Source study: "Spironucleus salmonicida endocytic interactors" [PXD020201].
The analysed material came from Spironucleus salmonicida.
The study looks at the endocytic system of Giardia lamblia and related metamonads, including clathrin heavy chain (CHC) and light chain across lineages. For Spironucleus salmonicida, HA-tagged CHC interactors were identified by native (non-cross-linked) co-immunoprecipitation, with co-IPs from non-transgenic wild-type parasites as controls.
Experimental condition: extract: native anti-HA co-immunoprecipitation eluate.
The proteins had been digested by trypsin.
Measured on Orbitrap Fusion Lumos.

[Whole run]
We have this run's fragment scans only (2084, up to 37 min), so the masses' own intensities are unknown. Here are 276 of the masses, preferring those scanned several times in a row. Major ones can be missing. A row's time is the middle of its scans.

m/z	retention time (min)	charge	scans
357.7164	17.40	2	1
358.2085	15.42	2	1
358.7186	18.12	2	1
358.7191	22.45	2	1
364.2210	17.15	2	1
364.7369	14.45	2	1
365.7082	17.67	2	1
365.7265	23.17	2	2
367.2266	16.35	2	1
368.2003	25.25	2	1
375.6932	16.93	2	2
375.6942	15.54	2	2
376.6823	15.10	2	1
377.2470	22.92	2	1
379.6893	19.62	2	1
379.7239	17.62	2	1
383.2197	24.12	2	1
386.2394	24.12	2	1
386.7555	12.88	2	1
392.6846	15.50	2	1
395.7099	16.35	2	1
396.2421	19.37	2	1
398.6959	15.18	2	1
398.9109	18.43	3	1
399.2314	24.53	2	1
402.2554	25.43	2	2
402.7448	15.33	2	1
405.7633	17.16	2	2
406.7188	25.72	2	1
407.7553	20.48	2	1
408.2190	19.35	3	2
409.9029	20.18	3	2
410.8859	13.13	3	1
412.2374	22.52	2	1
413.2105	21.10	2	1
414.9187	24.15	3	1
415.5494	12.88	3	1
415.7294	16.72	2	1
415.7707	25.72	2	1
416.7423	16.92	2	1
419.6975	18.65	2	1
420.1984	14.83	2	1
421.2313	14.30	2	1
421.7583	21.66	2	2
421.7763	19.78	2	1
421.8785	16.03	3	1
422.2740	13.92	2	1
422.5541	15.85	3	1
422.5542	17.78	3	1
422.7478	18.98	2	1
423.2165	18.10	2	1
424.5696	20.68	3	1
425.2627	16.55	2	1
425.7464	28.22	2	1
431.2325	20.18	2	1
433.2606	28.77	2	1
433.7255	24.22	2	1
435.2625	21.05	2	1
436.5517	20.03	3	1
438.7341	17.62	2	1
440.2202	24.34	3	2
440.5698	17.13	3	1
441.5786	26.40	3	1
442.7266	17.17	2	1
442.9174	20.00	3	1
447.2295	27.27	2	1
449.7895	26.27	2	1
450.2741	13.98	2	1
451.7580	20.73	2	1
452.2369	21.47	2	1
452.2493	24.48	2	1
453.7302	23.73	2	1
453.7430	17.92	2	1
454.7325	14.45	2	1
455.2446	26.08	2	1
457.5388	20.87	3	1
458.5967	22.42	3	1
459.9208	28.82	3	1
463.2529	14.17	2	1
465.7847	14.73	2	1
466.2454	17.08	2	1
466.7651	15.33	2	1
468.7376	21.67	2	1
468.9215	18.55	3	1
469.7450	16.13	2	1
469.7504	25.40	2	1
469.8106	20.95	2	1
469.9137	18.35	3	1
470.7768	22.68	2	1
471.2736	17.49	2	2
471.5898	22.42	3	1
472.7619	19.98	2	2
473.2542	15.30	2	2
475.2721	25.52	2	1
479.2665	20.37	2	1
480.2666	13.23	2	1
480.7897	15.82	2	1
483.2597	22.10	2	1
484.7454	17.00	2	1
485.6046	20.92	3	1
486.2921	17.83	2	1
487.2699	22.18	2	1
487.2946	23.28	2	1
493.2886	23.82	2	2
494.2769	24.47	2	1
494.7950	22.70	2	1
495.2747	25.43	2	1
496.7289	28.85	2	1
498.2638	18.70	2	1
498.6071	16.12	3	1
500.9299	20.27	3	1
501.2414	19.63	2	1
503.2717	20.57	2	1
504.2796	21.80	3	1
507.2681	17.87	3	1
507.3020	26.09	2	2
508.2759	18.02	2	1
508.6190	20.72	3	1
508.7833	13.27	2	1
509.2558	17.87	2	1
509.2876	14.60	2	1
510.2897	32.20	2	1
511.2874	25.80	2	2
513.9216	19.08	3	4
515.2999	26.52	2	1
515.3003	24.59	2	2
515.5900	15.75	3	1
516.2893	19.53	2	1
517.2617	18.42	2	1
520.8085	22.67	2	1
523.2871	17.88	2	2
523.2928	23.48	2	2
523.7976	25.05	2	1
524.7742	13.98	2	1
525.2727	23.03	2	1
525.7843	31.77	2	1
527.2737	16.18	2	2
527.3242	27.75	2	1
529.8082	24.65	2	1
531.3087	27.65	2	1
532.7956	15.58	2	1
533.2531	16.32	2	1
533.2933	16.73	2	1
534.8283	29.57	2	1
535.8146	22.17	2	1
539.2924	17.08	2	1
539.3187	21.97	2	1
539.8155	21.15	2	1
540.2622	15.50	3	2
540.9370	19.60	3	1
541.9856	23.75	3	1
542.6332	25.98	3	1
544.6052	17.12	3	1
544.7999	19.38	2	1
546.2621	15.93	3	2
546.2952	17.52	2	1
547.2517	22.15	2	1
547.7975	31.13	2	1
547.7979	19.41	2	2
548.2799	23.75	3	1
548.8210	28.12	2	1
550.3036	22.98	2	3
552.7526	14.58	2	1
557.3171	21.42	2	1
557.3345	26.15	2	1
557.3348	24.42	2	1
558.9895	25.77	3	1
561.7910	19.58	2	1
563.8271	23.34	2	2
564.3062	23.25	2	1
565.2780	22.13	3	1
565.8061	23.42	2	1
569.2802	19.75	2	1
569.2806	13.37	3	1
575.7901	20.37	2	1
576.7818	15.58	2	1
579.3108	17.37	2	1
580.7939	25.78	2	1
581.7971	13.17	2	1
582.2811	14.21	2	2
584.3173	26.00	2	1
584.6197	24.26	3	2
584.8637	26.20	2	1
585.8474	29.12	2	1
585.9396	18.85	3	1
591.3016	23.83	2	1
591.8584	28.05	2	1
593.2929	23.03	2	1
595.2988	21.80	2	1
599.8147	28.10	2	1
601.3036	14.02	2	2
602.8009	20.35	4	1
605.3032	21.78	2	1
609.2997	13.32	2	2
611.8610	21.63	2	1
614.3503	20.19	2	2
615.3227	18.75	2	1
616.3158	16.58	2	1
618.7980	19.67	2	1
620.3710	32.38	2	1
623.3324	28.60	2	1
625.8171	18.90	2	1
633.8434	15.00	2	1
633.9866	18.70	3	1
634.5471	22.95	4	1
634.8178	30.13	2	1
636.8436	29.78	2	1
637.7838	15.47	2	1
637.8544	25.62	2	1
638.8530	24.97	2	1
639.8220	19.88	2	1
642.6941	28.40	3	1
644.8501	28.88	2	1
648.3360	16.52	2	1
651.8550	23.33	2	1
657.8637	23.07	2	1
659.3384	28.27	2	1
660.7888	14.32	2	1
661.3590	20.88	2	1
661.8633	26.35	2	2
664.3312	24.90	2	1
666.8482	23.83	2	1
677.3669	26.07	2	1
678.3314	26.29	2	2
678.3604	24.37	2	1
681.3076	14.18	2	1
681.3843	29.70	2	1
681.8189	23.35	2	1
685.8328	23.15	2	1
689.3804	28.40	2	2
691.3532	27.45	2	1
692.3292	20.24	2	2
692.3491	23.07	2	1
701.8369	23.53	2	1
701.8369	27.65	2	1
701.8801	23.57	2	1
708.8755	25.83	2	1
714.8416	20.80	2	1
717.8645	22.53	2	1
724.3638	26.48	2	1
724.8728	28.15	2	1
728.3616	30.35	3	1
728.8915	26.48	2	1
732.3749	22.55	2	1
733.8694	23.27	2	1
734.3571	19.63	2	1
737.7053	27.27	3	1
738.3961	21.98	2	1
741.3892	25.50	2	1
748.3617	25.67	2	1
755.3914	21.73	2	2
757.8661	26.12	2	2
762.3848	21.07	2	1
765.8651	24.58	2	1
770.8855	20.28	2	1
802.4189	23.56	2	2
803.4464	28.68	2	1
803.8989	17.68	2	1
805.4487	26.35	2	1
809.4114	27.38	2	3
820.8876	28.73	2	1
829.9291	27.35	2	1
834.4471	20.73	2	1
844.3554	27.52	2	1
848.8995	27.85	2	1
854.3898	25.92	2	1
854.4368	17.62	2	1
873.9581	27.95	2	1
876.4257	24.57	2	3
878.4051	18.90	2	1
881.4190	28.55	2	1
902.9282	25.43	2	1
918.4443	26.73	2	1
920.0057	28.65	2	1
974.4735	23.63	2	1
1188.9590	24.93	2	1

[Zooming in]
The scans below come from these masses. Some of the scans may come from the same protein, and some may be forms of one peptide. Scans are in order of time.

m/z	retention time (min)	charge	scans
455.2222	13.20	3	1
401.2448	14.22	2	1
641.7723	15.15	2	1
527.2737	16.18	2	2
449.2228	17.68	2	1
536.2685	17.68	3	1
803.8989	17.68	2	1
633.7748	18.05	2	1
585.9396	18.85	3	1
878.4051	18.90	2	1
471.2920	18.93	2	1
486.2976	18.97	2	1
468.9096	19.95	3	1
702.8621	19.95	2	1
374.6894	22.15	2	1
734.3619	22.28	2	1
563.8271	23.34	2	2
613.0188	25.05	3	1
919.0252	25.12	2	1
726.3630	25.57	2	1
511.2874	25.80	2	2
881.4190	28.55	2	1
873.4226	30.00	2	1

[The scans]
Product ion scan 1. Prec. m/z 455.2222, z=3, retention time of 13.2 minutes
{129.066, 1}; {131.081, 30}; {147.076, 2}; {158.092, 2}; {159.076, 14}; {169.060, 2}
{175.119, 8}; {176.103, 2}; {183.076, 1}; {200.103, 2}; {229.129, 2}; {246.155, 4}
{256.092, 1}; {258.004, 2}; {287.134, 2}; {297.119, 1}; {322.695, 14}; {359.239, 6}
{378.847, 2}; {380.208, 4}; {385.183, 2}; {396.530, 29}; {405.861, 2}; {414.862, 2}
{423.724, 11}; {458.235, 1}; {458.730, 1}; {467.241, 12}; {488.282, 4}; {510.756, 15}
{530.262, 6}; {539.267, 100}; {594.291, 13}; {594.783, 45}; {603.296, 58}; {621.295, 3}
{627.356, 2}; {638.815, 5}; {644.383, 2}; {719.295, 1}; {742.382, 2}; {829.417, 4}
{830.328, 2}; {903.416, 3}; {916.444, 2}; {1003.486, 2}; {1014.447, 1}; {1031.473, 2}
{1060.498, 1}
ID: SAQGSSSDREIAR, 0.99
Ion assignments:
- 175.119: y1
- 246.155: y2
- 359.239: y3
- 488.282: y4
- 644.383: y5
- 322.695: y5^2
- 380.208: y6^2
- 423.724: y7^2
- 467.241: y8^2
- 510.756: y9^2
- 539.267: y10^2
- 603.296: y11^2
- 638.815: y12^2
- 159.076: b2
- 287.134: b3
- 158.092: y1-NH3
- 229.129: y2-NH3
- 627.356: y5-NH3
- 742.382: y6-NH3
- 829.417: y7-NH3
- 916.444: y8-NH3
- 458.235: y8-H2O^2
- 458.730: y8-NH3^2
- 1003.486: y9-NH3
- 1060.498: y10-NH3
- 530.262: y10-H2O^2
- 594.291: y11-H2O^2
- 594.783: y11-NH3^2
- 131.081: a2
- 200.103: int AQ

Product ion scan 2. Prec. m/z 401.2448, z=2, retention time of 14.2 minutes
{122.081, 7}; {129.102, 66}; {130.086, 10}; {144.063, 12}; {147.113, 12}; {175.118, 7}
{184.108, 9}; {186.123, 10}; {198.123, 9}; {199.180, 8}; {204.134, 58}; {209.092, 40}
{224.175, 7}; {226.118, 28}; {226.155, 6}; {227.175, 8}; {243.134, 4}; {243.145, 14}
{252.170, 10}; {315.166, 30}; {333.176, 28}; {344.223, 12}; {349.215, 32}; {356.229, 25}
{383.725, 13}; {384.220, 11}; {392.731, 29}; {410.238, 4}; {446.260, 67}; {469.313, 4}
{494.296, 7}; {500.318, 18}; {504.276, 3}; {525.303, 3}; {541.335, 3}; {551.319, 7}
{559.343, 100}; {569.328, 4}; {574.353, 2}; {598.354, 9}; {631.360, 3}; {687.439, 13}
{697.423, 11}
ID: NKILEGK, 0.99
Ion assignments:
- 147.113: y1
- 204.134: y2
- 333.176: y3
- 446.260: y4
- 559.343: y5
- 687.439: y6
- 344.223: y6^2
- 243.145: b2
- 356.229: b3
- 469.313: b4
- 598.354: b5
- 129.102: y1-H2O
- 130.086: y1-NH3
- 186.123: y2-H2O
- 315.166: y3-H2O
- 541.335: y5-H2O
- 226.118: b2-NH3
- 226.155: b4-H2O^2
- 392.731: p-NH3^2
- 199.180: int IL-CO
- 227.175: int IL
- 243.134: int LE

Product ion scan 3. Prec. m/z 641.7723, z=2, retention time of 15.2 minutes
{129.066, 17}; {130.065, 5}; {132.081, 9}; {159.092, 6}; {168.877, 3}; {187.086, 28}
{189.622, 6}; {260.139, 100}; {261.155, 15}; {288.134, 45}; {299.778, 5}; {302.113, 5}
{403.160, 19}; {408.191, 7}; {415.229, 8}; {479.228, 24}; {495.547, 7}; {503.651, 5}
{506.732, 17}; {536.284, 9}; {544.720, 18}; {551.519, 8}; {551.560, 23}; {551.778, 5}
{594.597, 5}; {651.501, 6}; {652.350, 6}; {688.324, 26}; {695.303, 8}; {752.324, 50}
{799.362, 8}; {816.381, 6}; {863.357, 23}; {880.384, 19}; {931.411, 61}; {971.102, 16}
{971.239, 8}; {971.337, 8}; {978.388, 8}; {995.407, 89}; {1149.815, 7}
ID: TWDQGTDAM[+15.9949]NK, 0.99
Ion assignments:
- 261.155: y2
- 408.191: y3
- 479.228: y4
- 695.303: y6
- 752.324: y7
- 880.384: y8
- 995.407: y9
- 288.134: b2
- 403.160: b3
- 415.229: y4-CH4SO
- 688.324: y7-CH4SO
- 816.381: y8-CH4SO
- 863.357: y8-NH3
- 931.411: y9-CH4SO
- 978.388: y9-NH3
- 260.139: a2
- 302.113: int WD
- 159.092: immonium W

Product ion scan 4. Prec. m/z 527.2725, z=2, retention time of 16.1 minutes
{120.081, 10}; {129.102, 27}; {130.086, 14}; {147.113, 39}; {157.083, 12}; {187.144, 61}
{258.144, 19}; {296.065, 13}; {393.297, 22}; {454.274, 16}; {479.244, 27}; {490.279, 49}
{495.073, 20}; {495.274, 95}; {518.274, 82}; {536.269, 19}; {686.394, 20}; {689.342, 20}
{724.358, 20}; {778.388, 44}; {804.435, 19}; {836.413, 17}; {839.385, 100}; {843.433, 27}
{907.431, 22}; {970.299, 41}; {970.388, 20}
ID: RTM[+15.9949]IPYEK, 0.75; alternatively other, 0.25
Ion assignments:
- 147.113: y1
- 536.269: y4
- 518.274: b4
- 778.388: b6
- 907.431: b7
- 129.102: y1-H2O
- 130.086: y1-NH3
- 258.144: y2-H2O
- 454.274: b4-CH4SO
- 843.433: b7-CH4SO
- 490.279: a4
- 495.274: p-CH4SO^2

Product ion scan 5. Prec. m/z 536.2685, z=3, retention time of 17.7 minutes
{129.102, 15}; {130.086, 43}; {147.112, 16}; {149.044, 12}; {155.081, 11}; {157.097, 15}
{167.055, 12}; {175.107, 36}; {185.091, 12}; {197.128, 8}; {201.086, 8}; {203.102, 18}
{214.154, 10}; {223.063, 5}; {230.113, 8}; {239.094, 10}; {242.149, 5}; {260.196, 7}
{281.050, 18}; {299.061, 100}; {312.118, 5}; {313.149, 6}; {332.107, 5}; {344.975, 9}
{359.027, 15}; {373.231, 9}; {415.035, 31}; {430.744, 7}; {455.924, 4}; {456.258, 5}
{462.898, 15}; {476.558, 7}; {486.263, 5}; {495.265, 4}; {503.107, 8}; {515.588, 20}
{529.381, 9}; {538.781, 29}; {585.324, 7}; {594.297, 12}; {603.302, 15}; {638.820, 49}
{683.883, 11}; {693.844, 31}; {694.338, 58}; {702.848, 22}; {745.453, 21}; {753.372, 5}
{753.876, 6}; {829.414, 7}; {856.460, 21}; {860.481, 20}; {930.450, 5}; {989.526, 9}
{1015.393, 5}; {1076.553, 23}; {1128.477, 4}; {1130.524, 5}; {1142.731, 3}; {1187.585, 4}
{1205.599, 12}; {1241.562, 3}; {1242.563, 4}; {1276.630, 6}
ID: TTQAESEDSERLLK, 0.99
Ion assignments:
- 147.112: y1
- 260.196: y2
- 529.381: y4
- 745.453: y6
- 373.231: y6^2
- 860.481: y7
- 430.744: y7^2
- 989.526: y8
- 495.265: y8^2
- 1076.553: y9
- 538.781: y9^2
- 1205.599: y10
- 603.302: y10^2
- 1276.630: y11
- 638.820: y11^2
- 702.848: y12^2
- 753.372: y13^2
- 203.102: b2
- 129.102: y1-H2O
- 130.086: y1-NH3
- 486.263: y8-H2O^2
- 1187.585: y10-H2O
- 594.297: y10-H2O^2
- 693.844: y12-H2O^2
- 694.338: y12-NH3^2
- 185.091: b2-H2O
- 313.149: b3-H2O
- 175.107: a2
- 201.086: int AE
- 230.113: int TQ
- 332.107: int SED
- 753.876: y13^2 iso1

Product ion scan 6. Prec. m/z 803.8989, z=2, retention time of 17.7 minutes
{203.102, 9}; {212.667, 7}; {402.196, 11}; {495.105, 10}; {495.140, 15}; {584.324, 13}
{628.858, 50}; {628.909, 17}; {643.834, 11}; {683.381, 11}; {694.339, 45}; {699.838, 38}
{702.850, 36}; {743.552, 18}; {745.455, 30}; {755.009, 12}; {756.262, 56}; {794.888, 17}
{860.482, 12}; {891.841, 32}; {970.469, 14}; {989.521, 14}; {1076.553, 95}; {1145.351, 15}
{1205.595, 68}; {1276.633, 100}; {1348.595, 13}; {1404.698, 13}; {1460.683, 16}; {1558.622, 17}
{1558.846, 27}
Same neutral mass as scan 5, in a different charge state and at about the same time. The peaks in common include scan 5's b2, y6, y7, y8, y9, y10, y11 and y12^2.
ID: TTQAESEDSERLLK, 0.99
Ion assignments:
- 745.455: y6
- 860.482: y7
- 989.521: y8
- 1076.553: y9
- 1205.595: y10
- 1276.633: y11
- 1404.698: y12
- 702.850: y12^2
- 203.102: b2
- 402.196: b4
- 1460.683: b13
- 694.339: y12-NH3^2
- 794.888: p-H2O^2

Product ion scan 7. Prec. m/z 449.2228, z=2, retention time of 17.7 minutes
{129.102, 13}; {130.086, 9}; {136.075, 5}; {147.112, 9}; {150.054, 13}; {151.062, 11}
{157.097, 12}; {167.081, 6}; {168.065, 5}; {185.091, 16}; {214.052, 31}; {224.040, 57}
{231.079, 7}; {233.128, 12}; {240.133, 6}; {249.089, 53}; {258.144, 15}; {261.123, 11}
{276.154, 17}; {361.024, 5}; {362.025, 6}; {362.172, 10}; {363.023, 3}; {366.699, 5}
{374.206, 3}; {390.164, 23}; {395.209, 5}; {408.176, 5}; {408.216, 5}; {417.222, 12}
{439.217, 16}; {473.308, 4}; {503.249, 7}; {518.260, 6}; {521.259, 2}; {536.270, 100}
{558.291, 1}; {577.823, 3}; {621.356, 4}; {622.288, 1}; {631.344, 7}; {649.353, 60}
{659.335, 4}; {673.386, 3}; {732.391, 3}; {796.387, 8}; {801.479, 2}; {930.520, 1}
ID: TM[+15.9949]IPYEK, 0.99
Ion assignments:
- 147.112: y1
- 276.154: y2
- 439.217: y3
- 536.270: y4
- 649.353: y5
- 796.387: y6
- 249.089: b2
- 362.172: b3
- 622.288: b5
- 129.102: y1-H2O
- 130.086: y1-NH3
- 258.144: y2-H2O
- 518.260: y4-H2O
- 631.344: y5-H2O
- 732.391: y6-CH4SO
- 185.091: b2-CH4SO
- 231.079: b2-H2O
- 558.291: b5-CH4SO
- 417.222: p-CH4SO^2
- 233.128: int PY-CO
- 261.123: int PY
- 374.206: int IPY
- 390.164: int PYE
- 503.249: int IPYE
- 136.075: immonium Y

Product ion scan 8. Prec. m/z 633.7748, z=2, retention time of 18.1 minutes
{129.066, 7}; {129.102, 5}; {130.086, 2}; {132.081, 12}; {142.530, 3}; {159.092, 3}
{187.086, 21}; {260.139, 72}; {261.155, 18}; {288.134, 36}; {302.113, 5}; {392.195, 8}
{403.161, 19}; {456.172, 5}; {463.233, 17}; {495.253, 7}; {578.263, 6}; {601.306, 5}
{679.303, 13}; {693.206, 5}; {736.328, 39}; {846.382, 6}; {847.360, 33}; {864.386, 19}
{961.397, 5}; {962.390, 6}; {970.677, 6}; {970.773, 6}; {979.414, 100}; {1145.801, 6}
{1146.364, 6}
Relative to scan 3, the neutral mass is about 15.99 Da lighter. The peaks in common include that scan's b2, b3 and y2. Moved by the same mass: that scan's y3 to 392.195, y4 to 463.233, y6 to 679.303, y7 to 736.328, y8 to 864.386.
ID: TWDQGTDAMNK, 0.99
Ion assignments:
- 261.155: y2
- 392.195: y3
- 463.233: y4
- 578.263: y5
- 679.303: y6
- 736.328: y7
- 864.386: y8
- 979.414: y9
- 288.134: b2
- 403.161: b3
- 129.102: y1-H2O
- 130.086: y1-NH3
- 846.382: y8-H2O
- 847.360: y8-NH3
- 961.397: y9-H2O
- 962.390: y9-NH3
- 260.139: a2
- 302.113: int WD
- 159.092: immonium W

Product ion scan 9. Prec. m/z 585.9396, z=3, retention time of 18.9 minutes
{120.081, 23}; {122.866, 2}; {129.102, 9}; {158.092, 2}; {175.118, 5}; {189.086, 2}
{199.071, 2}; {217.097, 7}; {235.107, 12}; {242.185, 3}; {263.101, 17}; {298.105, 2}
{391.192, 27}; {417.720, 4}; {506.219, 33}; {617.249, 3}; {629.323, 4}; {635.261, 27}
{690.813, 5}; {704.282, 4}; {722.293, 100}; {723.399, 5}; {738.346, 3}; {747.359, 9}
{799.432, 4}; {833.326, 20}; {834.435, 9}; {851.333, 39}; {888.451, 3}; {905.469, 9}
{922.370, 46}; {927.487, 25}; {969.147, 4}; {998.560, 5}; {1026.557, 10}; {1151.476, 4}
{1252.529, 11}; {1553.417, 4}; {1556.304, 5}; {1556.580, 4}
ID: FDLKTTQAESEDSER, 0.99
Ion assignments:
- 175.118: y1
- 391.192: y3
- 506.219: y4
- 635.261: y5
- 722.293: y6
- 851.333: y7
- 922.370: y8
- 1151.476: y10
- 1252.529: y11
- 690.813: y12^2
- 747.359: y13^2
- 263.101: b2
- 834.435: b7
- 417.720: b7^2
- 905.469: b8
- 158.092: y1-NH3
- 617.249: y5-H2O
- 704.282: y6-H2O
- 833.326: y7-H2O
- 738.346: y13-H2O^2
- 888.451: b8-NH3
- 235.107: a2
- 242.185: int LK
- 120.081: immonium F
Likely also present: TLREEIGQVK [z=2] - b5 629.323, b7 799.432, b8 927.487, b9 1026.557

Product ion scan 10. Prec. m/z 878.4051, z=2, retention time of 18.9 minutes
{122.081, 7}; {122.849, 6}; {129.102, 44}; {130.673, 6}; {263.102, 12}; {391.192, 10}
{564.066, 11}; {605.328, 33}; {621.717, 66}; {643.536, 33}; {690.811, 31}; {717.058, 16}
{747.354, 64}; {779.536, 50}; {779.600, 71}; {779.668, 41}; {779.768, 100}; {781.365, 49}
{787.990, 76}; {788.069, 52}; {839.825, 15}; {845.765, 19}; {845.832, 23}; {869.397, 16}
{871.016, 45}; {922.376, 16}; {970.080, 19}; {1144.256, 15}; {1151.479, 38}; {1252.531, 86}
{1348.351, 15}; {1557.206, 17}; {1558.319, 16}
Same neutral mass as scan 9, in a different charge state and at about the same time. Shared peaks include that scan's b2, y3, y8, y10, y11, y12^2 and y13^2.
ID: FDLKTTQAESEDSER, 0.90
Ion assignments:
- 391.192: y3
- 922.376: y8
- 1151.479: y10
- 1252.531: y11
- 690.811: y12^2
- 747.354: y13^2
- 263.102: b2
- 605.328: b5
- 869.397: p-H2O^2

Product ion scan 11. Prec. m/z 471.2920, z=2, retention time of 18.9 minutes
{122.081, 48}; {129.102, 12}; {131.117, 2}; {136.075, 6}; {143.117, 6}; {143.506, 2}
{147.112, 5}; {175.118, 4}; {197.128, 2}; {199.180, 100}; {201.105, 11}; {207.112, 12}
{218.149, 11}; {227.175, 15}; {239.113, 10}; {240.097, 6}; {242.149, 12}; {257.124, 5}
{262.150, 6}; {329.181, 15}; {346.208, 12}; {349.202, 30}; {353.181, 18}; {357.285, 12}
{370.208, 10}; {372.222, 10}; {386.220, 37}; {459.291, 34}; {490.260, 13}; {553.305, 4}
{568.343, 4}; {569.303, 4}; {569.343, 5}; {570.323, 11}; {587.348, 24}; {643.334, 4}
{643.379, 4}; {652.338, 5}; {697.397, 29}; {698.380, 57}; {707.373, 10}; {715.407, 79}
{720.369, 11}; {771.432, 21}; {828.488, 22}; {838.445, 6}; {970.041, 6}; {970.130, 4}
ID: LIQQLQAK, 0.99
Ion assignments:
- 147.112: y1
- 218.149: y2
- 346.208: y3
- 459.291: y4
- 587.348: y5
- 715.407: y6
- 828.488: y7
- 227.175: b2
- 129.102: y1-H2O
- 329.181: y3-NH3
- 570.323: y5-NH3
- 698.380: y6-NH3
- 199.180: a2
- 242.149: int IQ
- 257.124: int QQ
- 370.208: int IQQ

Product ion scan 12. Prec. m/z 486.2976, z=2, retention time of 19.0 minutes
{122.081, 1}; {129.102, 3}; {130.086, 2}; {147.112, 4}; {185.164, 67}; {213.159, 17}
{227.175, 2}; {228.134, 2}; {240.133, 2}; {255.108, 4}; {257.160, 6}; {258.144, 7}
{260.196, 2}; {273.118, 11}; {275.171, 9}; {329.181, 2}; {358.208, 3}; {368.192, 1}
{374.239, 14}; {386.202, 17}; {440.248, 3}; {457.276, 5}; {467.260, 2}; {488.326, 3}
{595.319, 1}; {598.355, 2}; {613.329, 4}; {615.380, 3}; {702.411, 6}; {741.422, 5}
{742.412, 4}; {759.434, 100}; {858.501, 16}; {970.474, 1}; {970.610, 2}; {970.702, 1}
ID: LVGSQIVQK, 0.99
Ion assignments:
- 147.112: y1
- 275.171: y2
- 374.239: y3
- 615.380: y5
- 702.411: y6
- 759.434: y7
- 858.501: y8
- 213.159: b2
- 598.355: b6
- 129.102: y1-H2O
- 130.086: y1-NH3
- 257.160: y2-H2O
- 258.144: y2-NH3
- 741.422: y7-H2O
- 742.412: y7-NH3
- 467.260: b5-H2O
- 185.164: a2
- 228.134: int VQ
- 255.108: int GSQ-H2O
- 273.118: int GSQ
- 329.181: int SQI
- 386.202: int GSQI

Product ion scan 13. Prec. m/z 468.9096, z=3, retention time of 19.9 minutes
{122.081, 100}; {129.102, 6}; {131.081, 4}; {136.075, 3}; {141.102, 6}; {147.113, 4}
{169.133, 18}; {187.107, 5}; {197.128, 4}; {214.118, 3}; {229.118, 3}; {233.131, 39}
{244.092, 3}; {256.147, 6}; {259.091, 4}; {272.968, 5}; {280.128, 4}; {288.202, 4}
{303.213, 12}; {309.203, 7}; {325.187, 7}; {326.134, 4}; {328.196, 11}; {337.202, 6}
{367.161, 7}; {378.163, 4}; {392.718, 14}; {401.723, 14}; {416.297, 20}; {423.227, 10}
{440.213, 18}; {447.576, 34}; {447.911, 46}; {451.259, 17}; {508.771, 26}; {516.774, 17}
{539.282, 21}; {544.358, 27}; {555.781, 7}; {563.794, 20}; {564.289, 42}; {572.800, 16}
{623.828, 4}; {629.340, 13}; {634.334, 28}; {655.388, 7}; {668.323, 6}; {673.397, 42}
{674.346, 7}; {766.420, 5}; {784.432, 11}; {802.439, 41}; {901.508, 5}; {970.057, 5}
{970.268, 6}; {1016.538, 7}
ID: M[+15.9949]LQDVEEQLRK, 0.99
Ion assignments:
- 147.113: y1
- 303.213: y2
- 416.297: y3
- 544.358: y4
- 673.397: y5
- 337.202: y5^2
- 802.439: y6
- 401.723: y6^2
- 901.508: y7
- 451.259: y7^2
- 1016.538: y8
- 508.771: y8^2
- 572.800: y9^2
- 629.340: y10^2
- 129.102: y1-H2O
- 655.388: y5-H2O
- 328.196: y5-H2O^2
- 784.432: y6-H2O
- 392.718: y6-H2O^2
- 563.794: y9-H2O^2
- 564.289: y9-NH3^2
- 197.128: b2-CH4SO
- 325.187: b3-CH4SO
- 440.213: b4-CH4SO
- 539.282: b5-CH4SO
- 668.323: b6-CH4SO
- 233.131: a2
- 447.576: p-CH4SO^3
- 229.118: int VE
- 244.092: int QD
- 259.091: int EE
- 447.911: p-CH4SO^3 iso1

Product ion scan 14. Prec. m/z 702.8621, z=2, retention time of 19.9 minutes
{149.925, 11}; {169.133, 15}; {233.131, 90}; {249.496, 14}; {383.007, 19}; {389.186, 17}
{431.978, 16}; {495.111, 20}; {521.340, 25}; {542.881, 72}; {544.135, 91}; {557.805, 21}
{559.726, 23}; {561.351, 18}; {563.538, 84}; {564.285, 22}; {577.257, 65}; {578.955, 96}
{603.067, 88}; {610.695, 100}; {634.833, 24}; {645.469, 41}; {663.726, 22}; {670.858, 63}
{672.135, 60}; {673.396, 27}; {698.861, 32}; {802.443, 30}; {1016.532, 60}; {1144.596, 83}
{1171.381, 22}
The same neutral mass as scan 13, at another charge and at about the same time. Shared peaks include scan 13's y5, y6 and y8.
ID: M[+15.9949]LQDVEEQLRK, 0.90
Ion assignments:
- 673.396: y5
- 802.443: y6
- 1016.532: y8
- 1144.596: y9
- 389.186: b3
- 564.285: y9-NH3^2
- 233.131: a2
- 670.858: p-CH4SO^2

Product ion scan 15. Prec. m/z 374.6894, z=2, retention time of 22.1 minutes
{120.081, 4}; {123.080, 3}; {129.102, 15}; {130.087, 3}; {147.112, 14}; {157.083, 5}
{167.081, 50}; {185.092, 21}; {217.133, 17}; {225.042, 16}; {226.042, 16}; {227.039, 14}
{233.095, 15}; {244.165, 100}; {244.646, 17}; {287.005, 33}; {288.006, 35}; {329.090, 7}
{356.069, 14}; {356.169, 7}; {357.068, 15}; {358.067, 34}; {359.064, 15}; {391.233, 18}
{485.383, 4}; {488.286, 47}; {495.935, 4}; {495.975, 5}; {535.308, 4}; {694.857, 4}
ID: unassigned

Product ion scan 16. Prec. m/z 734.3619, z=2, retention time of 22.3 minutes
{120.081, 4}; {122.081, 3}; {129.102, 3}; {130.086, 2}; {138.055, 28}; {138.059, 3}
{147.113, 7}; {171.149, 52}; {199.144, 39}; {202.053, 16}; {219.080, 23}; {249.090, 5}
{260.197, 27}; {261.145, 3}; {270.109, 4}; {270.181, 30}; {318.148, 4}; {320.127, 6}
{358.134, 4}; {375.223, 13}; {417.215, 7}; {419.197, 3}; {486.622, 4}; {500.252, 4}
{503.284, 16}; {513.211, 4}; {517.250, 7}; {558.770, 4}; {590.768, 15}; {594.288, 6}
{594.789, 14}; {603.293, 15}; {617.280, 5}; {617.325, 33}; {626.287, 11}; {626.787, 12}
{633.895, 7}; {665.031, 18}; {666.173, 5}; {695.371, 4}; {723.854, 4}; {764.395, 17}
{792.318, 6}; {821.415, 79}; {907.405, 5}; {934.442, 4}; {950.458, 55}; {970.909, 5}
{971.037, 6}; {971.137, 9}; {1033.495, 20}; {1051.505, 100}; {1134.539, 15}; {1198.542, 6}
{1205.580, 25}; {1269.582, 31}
ID: VVAM[+15.9949]TEGFNGADLK, 0.99
Ion assignments:
- 147.113: y1
- 260.197: y2
- 375.223: y3
- 503.284: y5
- 617.325: y6
- 764.395: y7
- 821.415: y8
- 950.458: y9
- 1051.505: y10
- 1198.542: y11
- 1269.582: y12
- 199.144: b2
- 270.181: b3
- 417.215: b4
- 129.102: y1-H2O
- 130.086: y1-NH3
- 1033.495: y10-H2O
- 517.250: y10-H2O^2
- 1134.539: y11-CH4SO
- 590.768: y11-H2O^2
- 1205.580: y12-CH4SO
- 626.287: y12-H2O^2
- 500.252: b5-H2O
- 171.149: a2
- 219.080: int AM[+15.9949]
- 249.090: int M[+15.9949]T
- 318.148: int VAM[+15.9949]
- 320.127: int AM[+15.9949]T
- 358.134: int NGAD
- 419.197: int VAM[+15.9949]T
- 120.081: immonium F
- 626.787: y12-H2O^2 iso1

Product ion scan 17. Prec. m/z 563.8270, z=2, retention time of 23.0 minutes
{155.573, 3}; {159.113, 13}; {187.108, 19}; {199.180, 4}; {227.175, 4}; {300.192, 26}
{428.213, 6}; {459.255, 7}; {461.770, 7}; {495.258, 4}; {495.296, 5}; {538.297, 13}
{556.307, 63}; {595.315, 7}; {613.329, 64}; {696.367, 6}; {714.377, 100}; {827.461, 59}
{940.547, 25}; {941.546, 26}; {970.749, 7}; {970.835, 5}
ID: SVLLTGPPGTGK, 0.99
Ion assignments:
- 459.255: y5
- 556.307: y6
- 613.329: y7
- 714.377: y8
- 827.461: y9
- 940.547: y10
- 187.108: b2
- 300.192: b3
- 538.297: y6-H2O
- 595.315: y7-H2O
- 696.367: y8-H2O
- 461.770: y10-H2O^2
- 159.113: a2
- 199.180: int LL-CO
- 227.175: int LL
- 941.546: y10 iso1

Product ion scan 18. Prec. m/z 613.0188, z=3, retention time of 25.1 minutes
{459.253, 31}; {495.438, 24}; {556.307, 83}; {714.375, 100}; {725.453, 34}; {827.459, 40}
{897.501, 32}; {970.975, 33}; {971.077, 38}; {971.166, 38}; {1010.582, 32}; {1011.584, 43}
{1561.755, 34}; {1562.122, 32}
Relative to scan 17, this peptide measures about 710.40 Da heavier. Recurring here: that scan's y5, y6, y8 and y9. Moved by the same mass: scan 17's b2 to 897.501 (b9 here), b3 to 1010.582 (b10 here).
ID: VGIEPSKSVLLTGPPGTGK, 0.90
Ion assignments:
- 459.253: y5
- 556.307: y6
- 714.375: y8
- 827.459: y9
- 897.501: b9
- 1010.582: b10

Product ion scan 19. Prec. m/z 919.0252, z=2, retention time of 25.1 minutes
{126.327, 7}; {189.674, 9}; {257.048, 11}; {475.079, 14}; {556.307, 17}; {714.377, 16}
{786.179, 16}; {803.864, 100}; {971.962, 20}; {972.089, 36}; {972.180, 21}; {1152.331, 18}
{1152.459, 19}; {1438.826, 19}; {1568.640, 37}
ID: VGIEPSKSVLLTGPPGTGK, 0.60; alternatively other, 0.40
Ion assignments:
- 556.307: y6
- 714.377: y8
- 1438.826: y15

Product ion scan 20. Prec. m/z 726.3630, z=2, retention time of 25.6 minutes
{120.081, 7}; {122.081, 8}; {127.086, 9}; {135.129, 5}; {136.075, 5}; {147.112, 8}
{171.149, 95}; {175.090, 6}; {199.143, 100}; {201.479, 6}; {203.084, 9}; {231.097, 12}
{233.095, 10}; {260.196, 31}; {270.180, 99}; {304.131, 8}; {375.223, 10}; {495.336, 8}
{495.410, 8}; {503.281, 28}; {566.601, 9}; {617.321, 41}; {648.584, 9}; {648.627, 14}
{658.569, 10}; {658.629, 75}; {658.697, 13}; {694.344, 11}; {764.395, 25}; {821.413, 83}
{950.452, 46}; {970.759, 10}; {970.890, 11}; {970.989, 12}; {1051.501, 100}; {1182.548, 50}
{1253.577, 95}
Relative to scan 16, the neutral mass is about 16.00 Da lighter. The peaks in common include that scan's y2, y3, y5, y6, y7, y8, y9 and y10. Shifted by that mass: that scan's y11 to 1182.548, y12 to 1253.577.
ID: VVAMTEGFNGADLK, 0.99
Ion assignments:
- 147.112: y1
- 260.196: y2
- 375.223: y3
- 503.281: y5
- 617.321: y6
- 764.395: y7
- 821.413: y8
- 950.452: y9
- 1051.501: y10
- 1182.548: y11
- 1253.577: y12
- 199.143: b2
- 270.180: b3
- 171.149: a2
- 175.090: int AM-CO
- 203.084: int AM
- 231.097: int TE
- 233.095: int MT
- 304.131: int AMT
- 120.081: immonium F

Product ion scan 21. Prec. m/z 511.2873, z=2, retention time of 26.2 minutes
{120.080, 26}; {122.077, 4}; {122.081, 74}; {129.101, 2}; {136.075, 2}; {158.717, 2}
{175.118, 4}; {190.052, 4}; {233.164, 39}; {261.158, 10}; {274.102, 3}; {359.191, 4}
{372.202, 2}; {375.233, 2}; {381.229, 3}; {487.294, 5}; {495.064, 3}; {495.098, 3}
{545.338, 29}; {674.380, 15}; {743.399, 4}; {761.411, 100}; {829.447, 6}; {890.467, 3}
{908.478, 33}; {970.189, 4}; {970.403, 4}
ID: IFSEGILSR, 0.99
Ion assignments:
- 175.118: y1
- 375.233: y3
- 545.338: y5
- 674.380: y6
- 761.411: y7
- 908.478: y8
- 261.158: b2
- 743.399: y7-H2O
- 372.202: y7-H2O^2
- 890.467: y8-H2O
- 829.447: b8-H2O
- 233.164: a2
- 274.102: int SEG
- 120.080: immonium F

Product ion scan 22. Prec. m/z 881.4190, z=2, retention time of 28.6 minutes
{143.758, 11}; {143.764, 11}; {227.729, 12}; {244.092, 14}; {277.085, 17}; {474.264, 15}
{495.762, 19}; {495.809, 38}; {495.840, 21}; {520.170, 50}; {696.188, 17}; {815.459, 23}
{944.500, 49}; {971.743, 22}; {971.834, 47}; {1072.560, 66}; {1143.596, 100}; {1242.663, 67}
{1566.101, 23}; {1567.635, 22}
ID: DQEM[+15.9949]VAQEDLLEAVR, 0.99
Ion assignments:
- 474.264: y4
- 815.459: y7
- 944.500: y8
- 1072.560: y9
- 1143.596: y10
- 1242.663: y11
- 244.092: b2
- 520.170: b4
- 277.085: int EM[+15.9949]

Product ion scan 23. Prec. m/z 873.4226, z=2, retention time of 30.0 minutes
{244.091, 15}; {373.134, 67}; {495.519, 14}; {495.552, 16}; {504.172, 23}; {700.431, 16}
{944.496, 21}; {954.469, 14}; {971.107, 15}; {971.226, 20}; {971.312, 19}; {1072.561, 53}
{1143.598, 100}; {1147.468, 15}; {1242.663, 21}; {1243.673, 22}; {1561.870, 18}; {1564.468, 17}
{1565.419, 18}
Relative to scan 22, the neutral mass is about 15.99 Da lighter. Shared peaks include scan 22's b2, y8, y9, y10 and y11. Shifted by that mass: that scan's b4 to 504.172.
ID: DQEMVAQEDLLEAVR, 0.99
Ion assignments:
- 700.431: y6
- 944.496: y8
- 1072.561: y9
- 1143.598: y10
- 1242.663: y11
- 244.091: b2
- 373.134: b3
- 504.172: b4
- 1243.673: y11 iso1

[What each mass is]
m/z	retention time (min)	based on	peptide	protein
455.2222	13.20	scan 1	SAQGSSSDREIAR	26S protease regulatory subunit S10B (V6LE00)
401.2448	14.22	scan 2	NKILEGK	26S protease regulatory subunit S10B (V6LE00)
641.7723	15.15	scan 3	TWDQGTDAM[+15.9949]NK	26S protease regulatory subunit S10B (V6LE00)
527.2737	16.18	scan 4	RTM[+15.9949]IPYEK (uncertain)	26S protease regulatory subunit S10B (V6LE00), if the peptide is right
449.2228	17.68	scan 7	TM[+15.9949]IPYEK	26S protease regulatory subunit S10B (V6LE00)
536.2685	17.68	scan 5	TTQAESEDSERLLK	26S protease regulatory subunit S10B (V6LE00)
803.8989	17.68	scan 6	TTQAESEDSERLLK	26S protease regulatory subunit S10B (V6LE00)
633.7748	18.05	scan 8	TWDQGTDAMNK	26S protease regulatory subunit S10B (V6LE00)
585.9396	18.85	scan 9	FDLKTTQAESEDSER	26S protease regulatory subunit S10B (V6LE00)
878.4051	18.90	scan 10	FDLKTTQAESEDSER	26S protease regulatory subunit S10B (V6LE00)
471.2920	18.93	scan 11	LIQQLQAK	Uncharacterized protein (A0A9P8RZJ7)
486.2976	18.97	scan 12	LVGSQIVQK	26S protease regulatory subunit S10B (V6LE00)
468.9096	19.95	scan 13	M[+15.9949]LQDVEEQLRK	26S protease regulatory subunit S10B (V6LE00)
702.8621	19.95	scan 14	M[+15.9949]LQDVEEQLRK	26S protease regulatory subunit S10B (V6LE00)
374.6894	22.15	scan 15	unlabelled	-
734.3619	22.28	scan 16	VVAM[+15.9949]TEGFNGADLK	26S protease regulatory subunit S10B (V6LE00)
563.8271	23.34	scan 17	SVLLTGPPGTGK	26S protease regulatory subunit S10B (V6LE00)
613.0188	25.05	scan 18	VGIEPSKSVLLTGPPGTGK	26S protease regulatory subunit S10B (V6LE00)
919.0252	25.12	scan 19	VGIEPSKSVLLTGPPGTGK (uncertain)	26S protease regulatory subunit S10B (V6LE00), if the peptide is right
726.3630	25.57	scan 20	VVAMTEGFNGADLK	26S protease regulatory subunit S10B (V6LE00)
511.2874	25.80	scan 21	IFSEGILSR	Uncharacterized protein (A0A9P8RZJ7)
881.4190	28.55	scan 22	DQEM[+15.9949]VAQEDLLEAVR	26S protease regulatory subunit S10B (V6LE00)
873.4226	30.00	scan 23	DQEMVAQEDLLEAVR	26S protease regulatory subunit S10B (V6LE00)

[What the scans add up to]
- Scans 1, 2, 3, 5, 6, 7, 8, 9, 10, 12, 13, 14, 16, 17, 18, 20, 22 and 23: 12 peptides of 26S protease regulatory subunit S10B (SS50377_17713, V6LE00). These scans cover residues 20-30, 33-50, 87-93, 164-182, 200-208, 245-257, 335-348, 362-376 and 381-398 of its 398 residues. Scans 4 and 19 may belong here too.
- Scans 11 and 21: 2 peptides of Uncharacterized protein (SS50377_22391, A0A9P8RZJ7). These scans cover residues 203-211 and 318-325 of its 954 residues.